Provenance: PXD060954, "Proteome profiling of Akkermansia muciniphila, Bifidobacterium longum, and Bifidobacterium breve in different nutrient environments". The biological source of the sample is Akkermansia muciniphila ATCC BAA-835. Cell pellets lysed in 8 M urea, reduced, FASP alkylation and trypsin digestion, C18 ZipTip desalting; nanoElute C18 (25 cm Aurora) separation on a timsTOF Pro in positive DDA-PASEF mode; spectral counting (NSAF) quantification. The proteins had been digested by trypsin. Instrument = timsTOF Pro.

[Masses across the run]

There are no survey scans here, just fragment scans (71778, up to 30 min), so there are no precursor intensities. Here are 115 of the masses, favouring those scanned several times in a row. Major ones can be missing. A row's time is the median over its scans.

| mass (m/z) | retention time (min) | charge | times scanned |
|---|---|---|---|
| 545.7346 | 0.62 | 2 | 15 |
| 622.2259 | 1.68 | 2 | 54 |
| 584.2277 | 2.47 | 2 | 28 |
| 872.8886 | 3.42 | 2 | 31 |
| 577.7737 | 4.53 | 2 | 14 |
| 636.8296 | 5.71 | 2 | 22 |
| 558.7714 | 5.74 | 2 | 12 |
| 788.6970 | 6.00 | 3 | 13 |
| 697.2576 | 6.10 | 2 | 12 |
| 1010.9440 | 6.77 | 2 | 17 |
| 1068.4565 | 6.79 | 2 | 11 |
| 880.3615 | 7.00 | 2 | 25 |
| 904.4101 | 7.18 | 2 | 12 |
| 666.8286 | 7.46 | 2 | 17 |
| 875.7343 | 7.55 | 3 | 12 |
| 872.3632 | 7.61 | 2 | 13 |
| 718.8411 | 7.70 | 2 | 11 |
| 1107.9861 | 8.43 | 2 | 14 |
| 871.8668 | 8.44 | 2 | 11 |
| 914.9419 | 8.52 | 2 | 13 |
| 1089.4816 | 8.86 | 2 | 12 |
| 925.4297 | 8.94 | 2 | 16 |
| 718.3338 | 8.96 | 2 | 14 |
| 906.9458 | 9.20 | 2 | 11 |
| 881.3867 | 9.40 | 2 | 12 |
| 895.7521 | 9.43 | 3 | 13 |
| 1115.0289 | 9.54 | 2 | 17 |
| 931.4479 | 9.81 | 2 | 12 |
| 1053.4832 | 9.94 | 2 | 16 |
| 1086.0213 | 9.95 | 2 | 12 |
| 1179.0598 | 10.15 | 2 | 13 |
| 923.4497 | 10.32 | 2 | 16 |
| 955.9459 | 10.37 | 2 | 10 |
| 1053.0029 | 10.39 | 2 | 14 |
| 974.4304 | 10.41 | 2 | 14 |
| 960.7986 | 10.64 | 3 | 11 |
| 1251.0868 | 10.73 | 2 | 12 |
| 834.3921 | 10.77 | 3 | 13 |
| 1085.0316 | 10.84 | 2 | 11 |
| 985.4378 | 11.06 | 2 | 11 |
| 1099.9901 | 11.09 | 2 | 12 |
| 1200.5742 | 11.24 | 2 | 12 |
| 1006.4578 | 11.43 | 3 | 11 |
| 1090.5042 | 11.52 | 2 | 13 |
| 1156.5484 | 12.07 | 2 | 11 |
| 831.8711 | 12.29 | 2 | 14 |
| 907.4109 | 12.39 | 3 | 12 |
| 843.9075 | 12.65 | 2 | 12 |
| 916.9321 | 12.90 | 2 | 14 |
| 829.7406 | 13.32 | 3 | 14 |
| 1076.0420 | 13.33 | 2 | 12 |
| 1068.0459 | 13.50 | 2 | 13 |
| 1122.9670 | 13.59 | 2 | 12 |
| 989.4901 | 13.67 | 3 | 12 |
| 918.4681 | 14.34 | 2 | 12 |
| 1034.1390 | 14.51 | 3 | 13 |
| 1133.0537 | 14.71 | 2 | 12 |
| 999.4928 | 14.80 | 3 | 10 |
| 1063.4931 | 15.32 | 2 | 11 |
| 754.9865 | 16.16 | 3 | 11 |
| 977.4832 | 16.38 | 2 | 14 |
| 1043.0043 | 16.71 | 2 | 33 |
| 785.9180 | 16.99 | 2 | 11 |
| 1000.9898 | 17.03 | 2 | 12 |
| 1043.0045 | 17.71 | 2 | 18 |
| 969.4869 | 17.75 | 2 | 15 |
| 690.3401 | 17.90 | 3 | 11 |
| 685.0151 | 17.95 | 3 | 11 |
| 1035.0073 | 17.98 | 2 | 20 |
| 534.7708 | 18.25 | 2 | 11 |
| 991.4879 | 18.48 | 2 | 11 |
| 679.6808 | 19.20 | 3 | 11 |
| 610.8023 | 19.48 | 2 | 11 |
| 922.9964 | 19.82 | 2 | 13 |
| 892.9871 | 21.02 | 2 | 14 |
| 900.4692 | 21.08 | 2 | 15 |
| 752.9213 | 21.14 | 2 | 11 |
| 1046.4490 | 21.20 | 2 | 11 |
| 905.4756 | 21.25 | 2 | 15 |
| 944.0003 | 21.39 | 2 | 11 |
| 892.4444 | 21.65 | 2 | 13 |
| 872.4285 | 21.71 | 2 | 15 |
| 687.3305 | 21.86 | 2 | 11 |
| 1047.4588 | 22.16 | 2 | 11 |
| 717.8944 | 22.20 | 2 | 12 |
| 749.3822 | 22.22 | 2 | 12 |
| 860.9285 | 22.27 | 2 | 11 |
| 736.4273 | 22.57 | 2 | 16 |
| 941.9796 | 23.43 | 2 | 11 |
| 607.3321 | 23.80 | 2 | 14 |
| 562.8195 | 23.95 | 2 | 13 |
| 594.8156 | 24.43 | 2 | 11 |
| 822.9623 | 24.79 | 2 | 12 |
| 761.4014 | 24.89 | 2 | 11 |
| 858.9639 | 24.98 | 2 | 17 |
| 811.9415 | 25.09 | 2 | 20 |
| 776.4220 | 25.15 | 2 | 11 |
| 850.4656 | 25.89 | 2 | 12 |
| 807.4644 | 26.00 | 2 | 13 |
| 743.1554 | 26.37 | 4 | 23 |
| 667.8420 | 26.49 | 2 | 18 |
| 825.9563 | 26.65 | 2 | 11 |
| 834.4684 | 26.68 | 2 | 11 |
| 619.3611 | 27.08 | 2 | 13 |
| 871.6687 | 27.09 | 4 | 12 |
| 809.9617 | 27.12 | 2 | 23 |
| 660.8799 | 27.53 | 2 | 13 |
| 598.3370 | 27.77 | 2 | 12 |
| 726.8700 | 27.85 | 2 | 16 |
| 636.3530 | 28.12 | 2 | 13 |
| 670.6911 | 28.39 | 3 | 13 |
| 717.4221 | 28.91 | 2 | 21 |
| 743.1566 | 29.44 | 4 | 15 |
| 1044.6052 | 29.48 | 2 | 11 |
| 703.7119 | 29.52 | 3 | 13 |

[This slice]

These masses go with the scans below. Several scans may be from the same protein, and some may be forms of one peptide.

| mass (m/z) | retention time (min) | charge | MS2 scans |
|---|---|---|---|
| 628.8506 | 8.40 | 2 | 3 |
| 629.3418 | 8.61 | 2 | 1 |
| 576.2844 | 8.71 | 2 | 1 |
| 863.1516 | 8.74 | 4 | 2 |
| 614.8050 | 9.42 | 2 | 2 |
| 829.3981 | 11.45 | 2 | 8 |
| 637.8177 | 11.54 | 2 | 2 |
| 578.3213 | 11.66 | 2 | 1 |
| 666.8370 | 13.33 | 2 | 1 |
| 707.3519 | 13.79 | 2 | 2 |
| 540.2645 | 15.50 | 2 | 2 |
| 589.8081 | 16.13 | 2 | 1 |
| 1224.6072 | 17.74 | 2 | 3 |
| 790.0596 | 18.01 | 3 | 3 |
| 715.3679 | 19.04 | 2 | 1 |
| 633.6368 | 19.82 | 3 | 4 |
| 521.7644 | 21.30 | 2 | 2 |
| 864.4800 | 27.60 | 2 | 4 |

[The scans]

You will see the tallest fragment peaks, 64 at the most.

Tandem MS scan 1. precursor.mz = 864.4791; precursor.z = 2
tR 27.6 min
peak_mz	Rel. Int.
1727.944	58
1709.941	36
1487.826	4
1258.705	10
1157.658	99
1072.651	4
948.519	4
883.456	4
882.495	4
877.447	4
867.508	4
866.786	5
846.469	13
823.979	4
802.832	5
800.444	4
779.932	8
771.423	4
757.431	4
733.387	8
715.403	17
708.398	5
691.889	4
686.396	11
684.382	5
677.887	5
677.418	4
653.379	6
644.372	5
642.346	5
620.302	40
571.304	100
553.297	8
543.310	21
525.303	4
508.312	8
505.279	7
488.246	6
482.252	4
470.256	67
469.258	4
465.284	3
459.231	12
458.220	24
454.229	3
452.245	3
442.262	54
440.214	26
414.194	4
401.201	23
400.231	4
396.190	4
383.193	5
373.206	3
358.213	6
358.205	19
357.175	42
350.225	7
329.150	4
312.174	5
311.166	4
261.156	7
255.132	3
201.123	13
Fragment ions: y2 = 261.156, y3 = 358.205, y4 = 505.279, y5 = 620.302, y6 = 733.387, y7 = 846.469, y10 = 1157.658, y11 = 1258.705, y12(2+) = 686.396, b4 = 357.175, b5 = 470.256, b6 = 571.304, b9 = 882.495, y4-NH3 = 488.246, y12-NH3(2+) = 677.887, b5-H2O = 452.245, b6-H2O = 553.297, a5 = 442.262, a6 = 543.310, p = 1727.944, int. ADIT = 401.201
Potential peptides:
  GIADITPLTLLDFPNK	0.99

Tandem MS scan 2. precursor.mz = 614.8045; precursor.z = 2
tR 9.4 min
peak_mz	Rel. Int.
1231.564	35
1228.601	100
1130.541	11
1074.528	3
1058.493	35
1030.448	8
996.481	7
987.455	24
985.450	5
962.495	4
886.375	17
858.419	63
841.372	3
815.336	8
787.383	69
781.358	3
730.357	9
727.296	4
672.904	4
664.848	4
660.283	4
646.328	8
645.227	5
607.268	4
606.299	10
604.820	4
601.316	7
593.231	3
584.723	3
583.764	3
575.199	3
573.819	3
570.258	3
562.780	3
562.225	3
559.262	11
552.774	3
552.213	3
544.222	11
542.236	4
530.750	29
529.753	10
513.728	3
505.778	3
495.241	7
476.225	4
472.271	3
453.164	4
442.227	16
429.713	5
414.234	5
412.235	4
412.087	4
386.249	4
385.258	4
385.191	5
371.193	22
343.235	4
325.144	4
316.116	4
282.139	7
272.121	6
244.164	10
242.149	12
Fragment ions: y2 = 244.164, y3 = 343.235, y4 = 472.271, y5 = 601.316, y6 = 730.357, y7 = 787.383, y8 = 858.419, y8(2+) = 429.713, y9 = 987.455, y10 = 1058.493, y10(2+) = 529.753, b3 = 242.149, b4 = 371.193, b5 = 442.227, b9 = 886.375, b10 = 985.450, y7-H2O(2+) = 385.191, a5 = 414.234, p-NH3(2+) = 606.299, p = 1228.601, int. AAE = 272.121
Potential peptides:
  VAAEAGEEEVPK	0.99

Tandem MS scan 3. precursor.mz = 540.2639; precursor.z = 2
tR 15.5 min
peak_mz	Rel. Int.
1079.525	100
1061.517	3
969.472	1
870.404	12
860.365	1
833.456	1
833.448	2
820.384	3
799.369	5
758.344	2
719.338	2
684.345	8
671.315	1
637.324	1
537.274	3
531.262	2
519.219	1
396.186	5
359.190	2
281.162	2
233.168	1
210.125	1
Fragment ions: -
Potential peptides: not identified

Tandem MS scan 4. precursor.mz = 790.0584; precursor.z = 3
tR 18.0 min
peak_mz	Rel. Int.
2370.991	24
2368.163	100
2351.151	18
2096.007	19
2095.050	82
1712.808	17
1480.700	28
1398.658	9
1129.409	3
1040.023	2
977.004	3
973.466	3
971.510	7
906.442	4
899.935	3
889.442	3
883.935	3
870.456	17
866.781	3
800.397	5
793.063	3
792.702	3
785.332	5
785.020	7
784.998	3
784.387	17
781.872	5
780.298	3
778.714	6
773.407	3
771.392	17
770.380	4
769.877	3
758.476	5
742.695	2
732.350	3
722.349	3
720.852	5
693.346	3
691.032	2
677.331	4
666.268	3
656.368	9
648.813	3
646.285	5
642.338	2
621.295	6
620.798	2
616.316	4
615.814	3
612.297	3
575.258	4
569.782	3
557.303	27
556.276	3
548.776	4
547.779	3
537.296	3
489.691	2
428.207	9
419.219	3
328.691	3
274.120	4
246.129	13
Fragment ions: y5 = 557.303, y6 = 656.368, y6(2+) = 328.691, y7 = 771.392, y8 = 870.456, y9 = 971.510, y12(2+) = 615.814, y20 = 2095.050, b2 = 274.120, b10(2+) = 569.782, b12(2+) = 648.813, b16 = 1712.808, b17(2+) = 906.442, b14-H2O = 1480.700, a2 = 246.129, p-NH3(3+) = 784.387, p = 2368.163, y12(2+) iso1 = 616.316
Potential peptides:
  C(+57.02)LPAQGHFNLTGTTVDVPVEGR	0.90

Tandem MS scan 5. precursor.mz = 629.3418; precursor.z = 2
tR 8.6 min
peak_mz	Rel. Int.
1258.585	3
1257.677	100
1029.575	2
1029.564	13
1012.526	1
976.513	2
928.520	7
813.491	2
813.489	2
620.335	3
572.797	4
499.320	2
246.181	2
Fragment ions: y2 = 246.181, y5 = 499.320, y8 = 813.491, y9 = 928.520, y10 = 1029.564, y11(2+) = 572.797, y10-NH3 = 1012.526, p-H2O(2+) = 620.335, p = 1257.677
Potential peptides:
  IDTN(+0.98)GTRPGVVK	0.98

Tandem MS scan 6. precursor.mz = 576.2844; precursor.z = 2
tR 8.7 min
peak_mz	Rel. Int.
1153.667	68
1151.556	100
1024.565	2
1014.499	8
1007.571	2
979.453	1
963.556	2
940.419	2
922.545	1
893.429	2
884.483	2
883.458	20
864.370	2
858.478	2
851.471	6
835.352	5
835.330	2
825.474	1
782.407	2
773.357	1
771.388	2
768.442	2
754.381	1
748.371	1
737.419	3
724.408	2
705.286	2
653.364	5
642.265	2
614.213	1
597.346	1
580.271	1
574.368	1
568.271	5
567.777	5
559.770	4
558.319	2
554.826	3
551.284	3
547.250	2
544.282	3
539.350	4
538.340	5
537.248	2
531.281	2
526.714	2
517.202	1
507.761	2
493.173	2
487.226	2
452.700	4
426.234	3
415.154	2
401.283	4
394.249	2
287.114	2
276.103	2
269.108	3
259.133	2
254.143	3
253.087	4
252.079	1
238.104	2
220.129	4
Fragment ions: y3 = 401.283, y4 = 538.340, y5 = 653.364, y6 = 782.407, y7 = 883.458, y8 = 1014.499, y8(2+) = 507.761, b2 = 269.108, b5 = 614.213, b7 = 864.370, p-NH3(2+) = 567.777, p = 1151.556
Potential peptides:
  HMTEDHLIR	0.99

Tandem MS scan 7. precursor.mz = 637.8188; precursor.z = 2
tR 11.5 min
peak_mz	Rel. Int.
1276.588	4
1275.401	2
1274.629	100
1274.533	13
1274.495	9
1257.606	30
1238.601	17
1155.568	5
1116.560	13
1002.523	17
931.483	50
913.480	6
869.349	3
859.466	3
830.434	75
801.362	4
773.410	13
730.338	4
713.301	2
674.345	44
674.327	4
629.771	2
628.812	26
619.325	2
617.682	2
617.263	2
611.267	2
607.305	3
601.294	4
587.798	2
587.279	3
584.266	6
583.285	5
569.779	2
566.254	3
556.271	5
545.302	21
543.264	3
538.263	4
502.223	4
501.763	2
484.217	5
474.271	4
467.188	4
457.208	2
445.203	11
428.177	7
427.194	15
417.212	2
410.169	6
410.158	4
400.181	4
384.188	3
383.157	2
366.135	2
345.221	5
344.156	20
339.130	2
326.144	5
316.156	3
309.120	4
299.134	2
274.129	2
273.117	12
Fragment ions: y3 = 345.221, y4 = 474.271, y5 = 545.302, y6 = 674.345, y7 = 773.410, y8 = 830.434, y9 = 931.483, y10 = 1002.523, y10(2+) = 501.763, y11 = 1116.560, b3 = 273.117, b4 = 344.156, b5 = 445.203, b6 = 502.223, b7 = 601.294, b8 = 730.338, b9 = 801.362, y9-H2O = 913.480, y12-H2O = 1155.568, b4-H2O = 326.144, b5-H2O = 427.194, b5-NH3 = 428.177, b6-H2O = 484.217, b7-H2O = 583.285, b7-NH3 = 584.266, b8-NH3 = 713.301, p-H2O(2+) = 628.812, p = 1274.629
Potential peptides:
  TGNATGVEAEIGR	0.99

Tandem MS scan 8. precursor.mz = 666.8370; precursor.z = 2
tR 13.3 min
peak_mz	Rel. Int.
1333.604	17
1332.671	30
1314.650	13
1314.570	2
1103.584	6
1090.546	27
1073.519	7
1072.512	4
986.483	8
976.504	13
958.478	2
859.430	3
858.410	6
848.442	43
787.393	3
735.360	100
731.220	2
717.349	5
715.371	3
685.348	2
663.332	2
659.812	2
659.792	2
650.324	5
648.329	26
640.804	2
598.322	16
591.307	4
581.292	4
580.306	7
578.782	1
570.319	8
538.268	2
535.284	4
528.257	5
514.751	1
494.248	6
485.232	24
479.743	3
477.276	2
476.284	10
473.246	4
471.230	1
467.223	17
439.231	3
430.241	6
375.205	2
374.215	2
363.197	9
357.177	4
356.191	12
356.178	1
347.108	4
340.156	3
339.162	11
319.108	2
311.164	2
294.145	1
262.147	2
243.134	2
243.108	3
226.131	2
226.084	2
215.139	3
Fragment ions: y2 = 262.147, y3 = 363.197, y4 = 476.284, y5 = 591.307, y6 = 648.329, y7 = 735.360, y8 = 848.442, y9 = 976.504, y10 = 1090.546, b2 = 243.134, b3 = 357.177, b4 = 485.232, b5 = 598.322, b6 = 685.348, y7-H2O = 717.349, y9-H2O(2+) = 479.743, y10-NH3 = 1073.519, b3-H2O = 339.162, b4-H2O = 467.223, b5-H2O = 580.306, b5-NH3 = 581.292, a2 = 215.139, a5 = 570.319, p = 1332.671, int. NQ = 243.108, int. INQ = 356.191
Potential peptides:
  EINQISGDLTSR	0.99

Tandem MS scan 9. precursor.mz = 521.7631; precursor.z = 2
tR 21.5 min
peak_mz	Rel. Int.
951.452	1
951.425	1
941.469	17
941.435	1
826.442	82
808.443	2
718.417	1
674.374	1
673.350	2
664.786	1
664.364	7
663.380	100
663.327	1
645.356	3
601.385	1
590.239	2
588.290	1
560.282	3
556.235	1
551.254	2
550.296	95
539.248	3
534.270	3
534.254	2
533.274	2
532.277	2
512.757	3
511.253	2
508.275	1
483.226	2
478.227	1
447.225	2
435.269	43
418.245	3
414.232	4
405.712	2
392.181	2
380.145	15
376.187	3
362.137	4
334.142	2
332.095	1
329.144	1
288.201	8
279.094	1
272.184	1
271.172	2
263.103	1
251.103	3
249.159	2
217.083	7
Fragment ions: y2 = 288.201, y3 = 435.269, y4 = 550.296, y5 = 663.380, y6 = 826.442, y7 = 941.469, b2 = 217.083, b3 = 380.145, y3-NH3 = 418.245, y4-NH3 = 533.274, b3-H2O = 362.137, b5-H2O = 590.239, p-H2O(2+) = 512.757, int. DY-CO = 251.103, int. DF = 263.103, int. DY = 279.094, int. LDF = 376.187, int. DYL = 392.181, int. YLDF = 539.248
Potential peptides:
  TDYLDFLR	0.99

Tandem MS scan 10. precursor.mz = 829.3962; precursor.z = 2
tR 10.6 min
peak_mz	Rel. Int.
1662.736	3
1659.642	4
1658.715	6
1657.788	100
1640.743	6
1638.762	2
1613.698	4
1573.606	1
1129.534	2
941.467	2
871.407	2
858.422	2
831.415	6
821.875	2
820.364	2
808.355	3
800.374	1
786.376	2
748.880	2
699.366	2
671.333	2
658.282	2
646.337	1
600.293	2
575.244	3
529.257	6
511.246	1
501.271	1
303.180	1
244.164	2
Compared with scan 2, this peptide measures about 429.18 Da heavier. The peaks in common include that scan's y2 and y8. Shifted by that mass: that scan's b3 to 671.333 (b7 here), b4 to 800.374 (b8 here), b5 to 871.407 (b9 here).
Fragment ions: y2 = 244.164, y8 = 858.422, y11 = 1129.534, b5 = 529.257, b6 = 600.293, b7 = 671.333, b8 = 800.374, b9 = 871.407, b13(2+) = 658.282, b5-H2O = 511.246, p = 1657.788
Potential peptides:
  DADKVAAEAGEEEVPK	0.90

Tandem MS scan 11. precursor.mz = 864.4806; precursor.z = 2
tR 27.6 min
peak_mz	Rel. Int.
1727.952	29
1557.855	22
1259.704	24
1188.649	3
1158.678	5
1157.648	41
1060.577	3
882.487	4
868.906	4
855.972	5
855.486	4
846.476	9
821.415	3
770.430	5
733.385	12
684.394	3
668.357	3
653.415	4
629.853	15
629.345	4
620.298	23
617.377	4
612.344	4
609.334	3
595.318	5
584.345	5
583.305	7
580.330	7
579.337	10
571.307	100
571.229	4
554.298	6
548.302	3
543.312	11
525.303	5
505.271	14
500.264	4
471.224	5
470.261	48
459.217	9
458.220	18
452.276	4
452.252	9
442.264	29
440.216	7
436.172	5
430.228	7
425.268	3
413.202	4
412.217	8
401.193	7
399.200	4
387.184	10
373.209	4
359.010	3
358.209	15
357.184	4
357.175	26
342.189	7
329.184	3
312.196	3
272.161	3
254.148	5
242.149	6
Same precursor as scan 1 and at about the same time. Recurring here: that scan's b6, b9, y3, y4, y5, y6, y7 and y10.
Fragment ions: y3 = 358.209, y4 = 505.271, y5 = 620.298, y6 = 733.385, y7 = 846.476, y10 = 1157.648, y10(2+) = 579.337, y11(2+) = 629.853, y14 = 1557.855, b3 = 242.149, b4 = 357.175, b5 = 470.261, b6 = 571.307, b7 = 668.357, b9 = 882.487, y14-H2O(2+) = 770.430, b5-H2O = 452.252, a5 = 442.264, a6 = 543.312, p-H2O(2+) = 855.486, p-NH3(2+) = 855.972, p = 1727.952
Potential peptides:
  GIADITPLTLLDFPNK	0.99

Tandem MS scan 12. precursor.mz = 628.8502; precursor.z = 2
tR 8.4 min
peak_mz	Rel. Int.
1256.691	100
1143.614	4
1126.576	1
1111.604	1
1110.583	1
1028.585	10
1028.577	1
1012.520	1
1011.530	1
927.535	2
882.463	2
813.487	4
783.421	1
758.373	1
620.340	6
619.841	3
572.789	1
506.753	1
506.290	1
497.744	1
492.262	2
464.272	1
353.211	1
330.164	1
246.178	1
Against scan 5, this peptide measures about 0.98 Da lighter. Recurring here: scan 5's y2 and y8. Shifted by that mass: that scan's y9 to 927.535, y10 to 1028.585.
Fragment ions: y2 = 246.178, y8 = 813.487, y9 = 927.535, y9(2+) = 464.272, y10 = 1028.585, y11 = 1143.614, b3 = 330.164, b7 = 758.373, b10 = 1011.530, b11 = 1110.583, y10-NH3(2+) = 506.290, y11-NH3 = 1126.576, b10-NH3(2+) = 497.744, p-H2O(2+) = 619.841, p-NH3(2+) = 620.340, p = 1256.691
Potential peptides:
  IDTNGTRPGVVK	0.99

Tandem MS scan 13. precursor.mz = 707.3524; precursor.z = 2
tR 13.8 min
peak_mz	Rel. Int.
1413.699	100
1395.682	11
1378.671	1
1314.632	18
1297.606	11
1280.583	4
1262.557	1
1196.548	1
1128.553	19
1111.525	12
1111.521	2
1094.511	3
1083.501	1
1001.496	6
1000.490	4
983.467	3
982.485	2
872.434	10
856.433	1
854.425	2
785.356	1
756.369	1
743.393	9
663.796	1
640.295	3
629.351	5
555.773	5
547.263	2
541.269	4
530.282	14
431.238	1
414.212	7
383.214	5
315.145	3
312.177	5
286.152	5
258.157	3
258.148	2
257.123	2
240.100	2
Fragment ions: y2 = 312.177, y3 = 383.214, y4 = 530.282, y5 = 629.351, y6 = 743.393, y7 = 872.434, y8 = 1000.490, y9 = 1128.553, y10 = 1314.632, b2 = 286.152, b3 = 414.212, b6 = 785.356, y7-H2O = 854.425, y8-H2O = 982.485, y8-NH3 = 983.467, y9-NH3 = 1111.525, y9-H2O(2+) = 555.773, y10-NH3 = 1297.606, a2 = 258.157, p = 1413.699, int. QQ = 257.123, int. WQ = 315.145
Potential peptides:
  VWQQENVFAHR	0.99

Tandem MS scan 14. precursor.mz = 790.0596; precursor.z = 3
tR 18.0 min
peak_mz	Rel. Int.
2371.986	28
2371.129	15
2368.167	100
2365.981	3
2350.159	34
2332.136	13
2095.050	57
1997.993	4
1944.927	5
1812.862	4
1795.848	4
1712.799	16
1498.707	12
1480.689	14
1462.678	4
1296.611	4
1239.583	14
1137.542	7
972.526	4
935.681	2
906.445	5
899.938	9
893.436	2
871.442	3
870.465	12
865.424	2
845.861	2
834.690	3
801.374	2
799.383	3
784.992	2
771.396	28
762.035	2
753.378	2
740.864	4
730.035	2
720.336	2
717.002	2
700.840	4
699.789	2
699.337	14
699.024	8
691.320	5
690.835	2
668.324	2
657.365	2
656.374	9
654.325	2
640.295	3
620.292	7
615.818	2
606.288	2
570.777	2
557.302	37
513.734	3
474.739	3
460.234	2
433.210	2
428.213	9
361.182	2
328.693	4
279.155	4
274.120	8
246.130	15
Same precursor as scan 4 and at about the same time. Recurring here: that scan's b17(2+), y5, y6, y6(2+), y7, y8, y12(2+) and y20.
Fragment ions: y3 = 361.182, y5 = 557.302, y5(2+) = 279.155, y6 = 656.374, y6(2+) = 328.693, y7 = 771.396, y8 = 870.465, y12(2+) = 615.818, y16(2+) = 871.442, y19 = 1997.993, y20 = 2095.050, y20(3+) = 699.024, b2 = 274.120, b11 = 1239.583, b11(2+) = 620.292, b12 = 1296.611, b13(2+) = 699.337, b14 = 1498.707, b15(2+) = 799.383, b16 = 1712.799, b17(2+) = 906.445, y7-H2O = 753.378, b12-NH3(2+) = 640.295, b14-H2O = 1480.689, a2 = 246.130, p = 2368.167
Potential peptides:
  C(+57.02)LPAQGHFNLTGTTVDVPVEGR	0.99

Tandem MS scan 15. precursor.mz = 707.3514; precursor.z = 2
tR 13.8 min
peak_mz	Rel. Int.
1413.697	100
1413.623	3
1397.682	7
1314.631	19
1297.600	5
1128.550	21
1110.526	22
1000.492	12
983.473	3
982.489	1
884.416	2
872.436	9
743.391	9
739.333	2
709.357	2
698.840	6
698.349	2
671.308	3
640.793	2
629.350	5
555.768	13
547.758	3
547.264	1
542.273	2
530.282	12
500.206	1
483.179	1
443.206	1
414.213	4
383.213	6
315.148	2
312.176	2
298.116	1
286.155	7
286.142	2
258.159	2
The same precursor as scan 13 and at about the same time. Recurring here: scan 13's y3, y4, y5, y6, y7, y8, y9 and y10.
Fragment ions: y2 = 312.176, y3 = 383.213, y4 = 530.282, y5 = 629.350, y6 = 743.391, y7 = 872.436, y8 = 1000.492, y9 = 1128.550, y10 = 1314.631, b2 = 286.155, b3 = 414.213, b4 = 542.273, b5 = 671.308, b7 = 884.416, y8-H2O = 982.489, y8-NH3 = 983.473, y9-H2O(2+) = 555.768, y10-NH3 = 1297.600, a2 = 258.159, p-H2O(2+) = 698.349, p-NH3(2+) = 698.840, p = 1413.697, int. QQEN = 500.206
Potential peptides:
  VWQQENVFAHR	0.99

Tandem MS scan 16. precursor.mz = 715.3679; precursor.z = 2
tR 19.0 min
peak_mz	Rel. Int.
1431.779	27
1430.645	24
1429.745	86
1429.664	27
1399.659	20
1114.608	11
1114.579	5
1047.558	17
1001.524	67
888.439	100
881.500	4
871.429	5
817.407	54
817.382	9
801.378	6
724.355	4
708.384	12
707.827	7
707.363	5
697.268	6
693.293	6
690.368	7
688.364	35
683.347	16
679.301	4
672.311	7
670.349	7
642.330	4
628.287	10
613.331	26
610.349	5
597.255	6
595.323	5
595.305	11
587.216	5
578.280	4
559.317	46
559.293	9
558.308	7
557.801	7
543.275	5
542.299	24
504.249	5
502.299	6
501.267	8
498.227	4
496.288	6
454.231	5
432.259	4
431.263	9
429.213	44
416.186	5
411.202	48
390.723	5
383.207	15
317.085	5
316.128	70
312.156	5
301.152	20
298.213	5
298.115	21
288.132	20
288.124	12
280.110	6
Fragment ions: y4 = 431.263, y5 = 502.299, y6 = 559.317, y7 = 688.364, y8 = 817.407, y9 = 888.439, y10 = 1001.524, y10(2+) = 501.267, y11 = 1114.608, y11(2+) = 557.801, b2 = 316.128, b3 = 429.213, b4 = 542.299, b5 = 613.331, b7 = 871.429, y3-NH3 = 301.152, y7-H2O = 670.349, y12-NH3(2+) = 642.330, b2-H2O = 298.115, b3-H2O = 411.202, b5-H2O = 595.323, b6-H2O = 724.355, a2 = 288.132, int. ILA = 298.213, y11(2+) iso1 = 558.308
Potential peptides:
  EWILAEEGAINGK	0.99

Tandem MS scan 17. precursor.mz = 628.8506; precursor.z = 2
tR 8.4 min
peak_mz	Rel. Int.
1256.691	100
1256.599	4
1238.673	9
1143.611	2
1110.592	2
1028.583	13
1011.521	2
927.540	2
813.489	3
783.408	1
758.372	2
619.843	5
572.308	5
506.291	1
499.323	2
Same precursor as scan 12 and at about the same time. Shared peaks include scan 12's b7, b10, b11, y8, y9, y10 and y11.
Fragment ions: y5 = 499.323, y8 = 813.489, y9 = 927.540, y10 = 1028.583, y11 = 1143.611, y11(2+) = 572.308, b7 = 758.372, b10 = 1011.521, b11 = 1110.592, p-H2O(2+) = 619.843, p = 1256.691
Potential peptides:
  IDTNGTRPGVVK	0.99

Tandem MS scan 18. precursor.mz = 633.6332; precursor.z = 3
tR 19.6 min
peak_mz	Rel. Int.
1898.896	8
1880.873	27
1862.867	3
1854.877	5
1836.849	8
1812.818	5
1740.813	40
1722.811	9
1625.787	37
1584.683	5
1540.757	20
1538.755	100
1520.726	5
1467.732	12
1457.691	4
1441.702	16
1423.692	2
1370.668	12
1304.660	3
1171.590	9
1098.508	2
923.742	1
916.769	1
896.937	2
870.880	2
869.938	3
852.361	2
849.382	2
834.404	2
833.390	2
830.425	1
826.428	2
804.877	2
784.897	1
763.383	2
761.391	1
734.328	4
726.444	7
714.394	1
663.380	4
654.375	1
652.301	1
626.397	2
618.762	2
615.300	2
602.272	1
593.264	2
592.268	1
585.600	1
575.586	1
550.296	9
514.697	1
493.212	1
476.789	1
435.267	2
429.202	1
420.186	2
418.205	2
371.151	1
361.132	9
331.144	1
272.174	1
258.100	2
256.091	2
Relative to scan 9, this peptide measures about 856.37 Da heavier. Shared peaks include scan 9's y3, y4 and y5.
Fragment ions: y3 = 435.267, y4 = 550.296, y5 = 663.380, y11 = 1370.668, y12 = 1441.702, y13 = 1538.755, y14 = 1625.787, y15 = 1740.813, b4 = 361.132, b12(2+) = 618.762, y12-H2O = 1423.692, y14-NH3(2+) = 804.877, y15-H2O = 1722.811, b3-H2O = 256.091, b9-H2O(2+) = 420.186
Potential peptides:
  GTDSPAGDRTDYLDFLR	0.99

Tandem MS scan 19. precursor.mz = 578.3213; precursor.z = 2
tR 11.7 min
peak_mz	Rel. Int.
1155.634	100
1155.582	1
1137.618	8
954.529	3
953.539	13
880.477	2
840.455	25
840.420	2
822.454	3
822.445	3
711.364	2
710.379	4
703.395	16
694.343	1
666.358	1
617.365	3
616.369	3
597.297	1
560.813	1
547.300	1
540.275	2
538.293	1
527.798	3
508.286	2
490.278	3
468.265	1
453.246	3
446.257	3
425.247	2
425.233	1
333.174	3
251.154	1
Fragment ions: y3 = 333.174, y4 = 446.257, y6 = 616.369, y7 = 703.395, y8 = 840.455, y9 = 953.539, y10(2+) = 527.798, b4 = 453.246, b5 = 540.275, b6 = 597.297, b7 = 710.379, b9 = 880.477, y8-H2O = 822.445, y9-H2O(2+) = 468.265, a4 = 425.247, p = 1155.634
Potential peptides:
  TTIHSGLLGEK	0.99

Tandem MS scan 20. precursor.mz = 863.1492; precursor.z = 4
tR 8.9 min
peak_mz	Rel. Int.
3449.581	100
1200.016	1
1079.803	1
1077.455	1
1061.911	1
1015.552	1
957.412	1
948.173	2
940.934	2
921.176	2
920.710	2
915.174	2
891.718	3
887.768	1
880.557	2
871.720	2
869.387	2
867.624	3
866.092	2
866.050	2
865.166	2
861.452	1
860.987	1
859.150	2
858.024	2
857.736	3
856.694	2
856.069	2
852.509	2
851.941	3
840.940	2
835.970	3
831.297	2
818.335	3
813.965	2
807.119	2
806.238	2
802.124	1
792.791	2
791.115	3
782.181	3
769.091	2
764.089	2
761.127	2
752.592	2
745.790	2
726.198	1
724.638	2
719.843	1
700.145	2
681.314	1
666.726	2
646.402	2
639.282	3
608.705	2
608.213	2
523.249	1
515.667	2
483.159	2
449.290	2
Fragment ions: -
Potential peptides: no peptide assigned

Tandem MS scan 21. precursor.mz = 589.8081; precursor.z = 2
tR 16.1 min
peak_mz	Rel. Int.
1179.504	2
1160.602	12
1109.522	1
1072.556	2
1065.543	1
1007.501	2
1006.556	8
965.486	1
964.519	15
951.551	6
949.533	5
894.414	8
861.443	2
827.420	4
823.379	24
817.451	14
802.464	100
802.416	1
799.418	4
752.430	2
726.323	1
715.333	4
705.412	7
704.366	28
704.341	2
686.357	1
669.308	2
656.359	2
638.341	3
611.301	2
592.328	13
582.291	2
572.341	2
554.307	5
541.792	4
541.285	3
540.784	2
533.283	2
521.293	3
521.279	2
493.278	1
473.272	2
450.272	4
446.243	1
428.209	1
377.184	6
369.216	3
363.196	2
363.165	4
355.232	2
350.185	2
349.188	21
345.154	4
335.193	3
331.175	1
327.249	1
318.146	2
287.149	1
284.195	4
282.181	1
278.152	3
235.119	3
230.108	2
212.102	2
Fragment ions: y5 = 611.301, y6 = 726.323, y7 = 823.379, y8 = 894.414, y9 = 1007.501, b3 = 284.195, b4 = 355.232
Potential peptides:
  GILAPDTEFSK via the M+1 peak	0.85

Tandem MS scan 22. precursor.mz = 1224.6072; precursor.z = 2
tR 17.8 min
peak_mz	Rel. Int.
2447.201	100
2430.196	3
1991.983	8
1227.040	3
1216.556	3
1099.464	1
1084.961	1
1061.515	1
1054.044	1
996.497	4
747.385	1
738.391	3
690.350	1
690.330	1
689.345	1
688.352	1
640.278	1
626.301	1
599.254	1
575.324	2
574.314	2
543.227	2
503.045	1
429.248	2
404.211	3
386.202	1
Fragment ions: -
Potential peptides: none found

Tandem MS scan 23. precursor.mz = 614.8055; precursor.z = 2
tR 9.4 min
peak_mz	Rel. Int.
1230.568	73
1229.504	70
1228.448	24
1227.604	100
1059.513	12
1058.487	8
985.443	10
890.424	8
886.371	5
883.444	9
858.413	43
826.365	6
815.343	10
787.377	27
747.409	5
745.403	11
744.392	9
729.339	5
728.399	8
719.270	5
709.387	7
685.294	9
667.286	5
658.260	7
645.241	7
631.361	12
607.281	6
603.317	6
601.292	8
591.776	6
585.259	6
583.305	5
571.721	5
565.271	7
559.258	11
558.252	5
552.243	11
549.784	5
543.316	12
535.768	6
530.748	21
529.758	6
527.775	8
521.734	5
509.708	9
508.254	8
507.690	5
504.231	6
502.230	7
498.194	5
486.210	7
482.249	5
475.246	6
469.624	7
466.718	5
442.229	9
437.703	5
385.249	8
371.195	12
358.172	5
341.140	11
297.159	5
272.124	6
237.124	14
Same precursor as scan 2 and at about the same time. Recurring here: that scan's b4, b5, b9, b10, y7, y8, y10 and y10(2+).
Fragment ions: y7 = 787.377, y8 = 858.413, y10 = 1058.487, y10(2+) = 529.758, y11(2+) = 565.271, b4 = 371.195, b5 = 442.229, b9 = 886.371, b10 = 985.443, y5-H2O = 583.305
Potential peptides:
  VAAEAGEEEVPK	0.99

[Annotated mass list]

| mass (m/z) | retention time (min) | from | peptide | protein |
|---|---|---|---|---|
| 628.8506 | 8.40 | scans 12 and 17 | IDTNGTRPGVVK | Anaerobic ribonucleoside-triphosphate reductase activating protein (B2UQF8) |
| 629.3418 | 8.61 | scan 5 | IDTN(+0.98)GTRPGVVK | Anaerobic ribonucleoside-triphosphate reductase activating protein (B2UQF8) |
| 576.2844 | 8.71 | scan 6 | HMTEDHLIR | Methanolan biosynthesis EpsI domain-containing protein (B2UL18) |
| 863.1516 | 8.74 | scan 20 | no label | - |
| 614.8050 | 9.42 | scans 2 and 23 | VAAEAGEEEVPK | Ion transport 2 domain protein (B2UMD0) |
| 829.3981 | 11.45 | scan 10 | DADKVAAEAGEEEVPK | Ion transport 2 domain protein (B2UMD0) |
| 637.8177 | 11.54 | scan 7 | TGNATGVEAEIGR | Uncharacterized protein (A0AAX0WP83) |
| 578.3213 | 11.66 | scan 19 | TTIHSGLLGEK | Anaerobic ribonucleoside-triphosphate reductase activating protein (B2UQF8) |
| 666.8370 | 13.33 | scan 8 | EINQISGDLTSR | Anaerobic ribonucleoside-triphosphate reductase activating protein (B2UQF8) |
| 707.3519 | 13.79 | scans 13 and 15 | VWQQENVFAHR | Ion transport 2 domain protein (B2UMD0) |
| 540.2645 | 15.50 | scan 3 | no label | - |
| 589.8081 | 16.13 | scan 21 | GILAPDTEFSK via the M+1 peak | Methanolan biosynthesis EpsI domain-containing protein (B2UL18) |
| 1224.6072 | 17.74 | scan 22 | no label | - |
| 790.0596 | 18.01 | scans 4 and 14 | C(+57.02)LPAQGHFNLTGTTVDVPVEGR | Methanolan biosynthesis EpsI domain-containing protein (B2UL18) |
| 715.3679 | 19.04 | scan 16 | EWILAEEGAINGK | Uncharacterized protein (A0AAX0WP83) |
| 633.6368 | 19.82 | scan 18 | GTDSPAGDRTDYLDFLR | Anaerobic ribonucleoside-triphosphate reductase activating protein (B2UQF8) |
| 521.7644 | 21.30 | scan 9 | TDYLDFLR | Anaerobic ribonucleoside-triphosphate reductase activating protein (B2UQF8) |
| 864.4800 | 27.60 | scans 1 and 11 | GIADITPLTLLDFPNK | Anaerobic ribonucleoside-triphosphate reductase activating protein (B2UQF8) |

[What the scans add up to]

- Scans 1, 5, 8, 9, 11, 12, 17, 18 and 19: 6 peptides of Anaerobic ribonucleoside-triphosphate reductase activating protein (Amuc_0860, B2UQF8). These scans cover residues 6-21, 46-62, 100-111 and 164-186 of its 250 residues.
- Scans 2, 10, 13, 15 and 23: 3 peptides of Ion transport 2 domain protein (Amuc_0236, B2UMD0). These scans cover residues 227-237 and 241-256 of its 256 residues.
- Scans 4, 6, 14 and 21: 3 peptides of Methanolan biosynthesis EpsI domain-containing protein (Amuc_1469, B2UL18). These scans cover residues 62-72, 114-135 and 172-180 of its 240 residues.
- Scans 7 and 16: 2 peptides of Uncharacterized protein (CXT95_00130, A0AAX0WP83). These scans cover residues 30-42 and 56-68 of its 103 residues.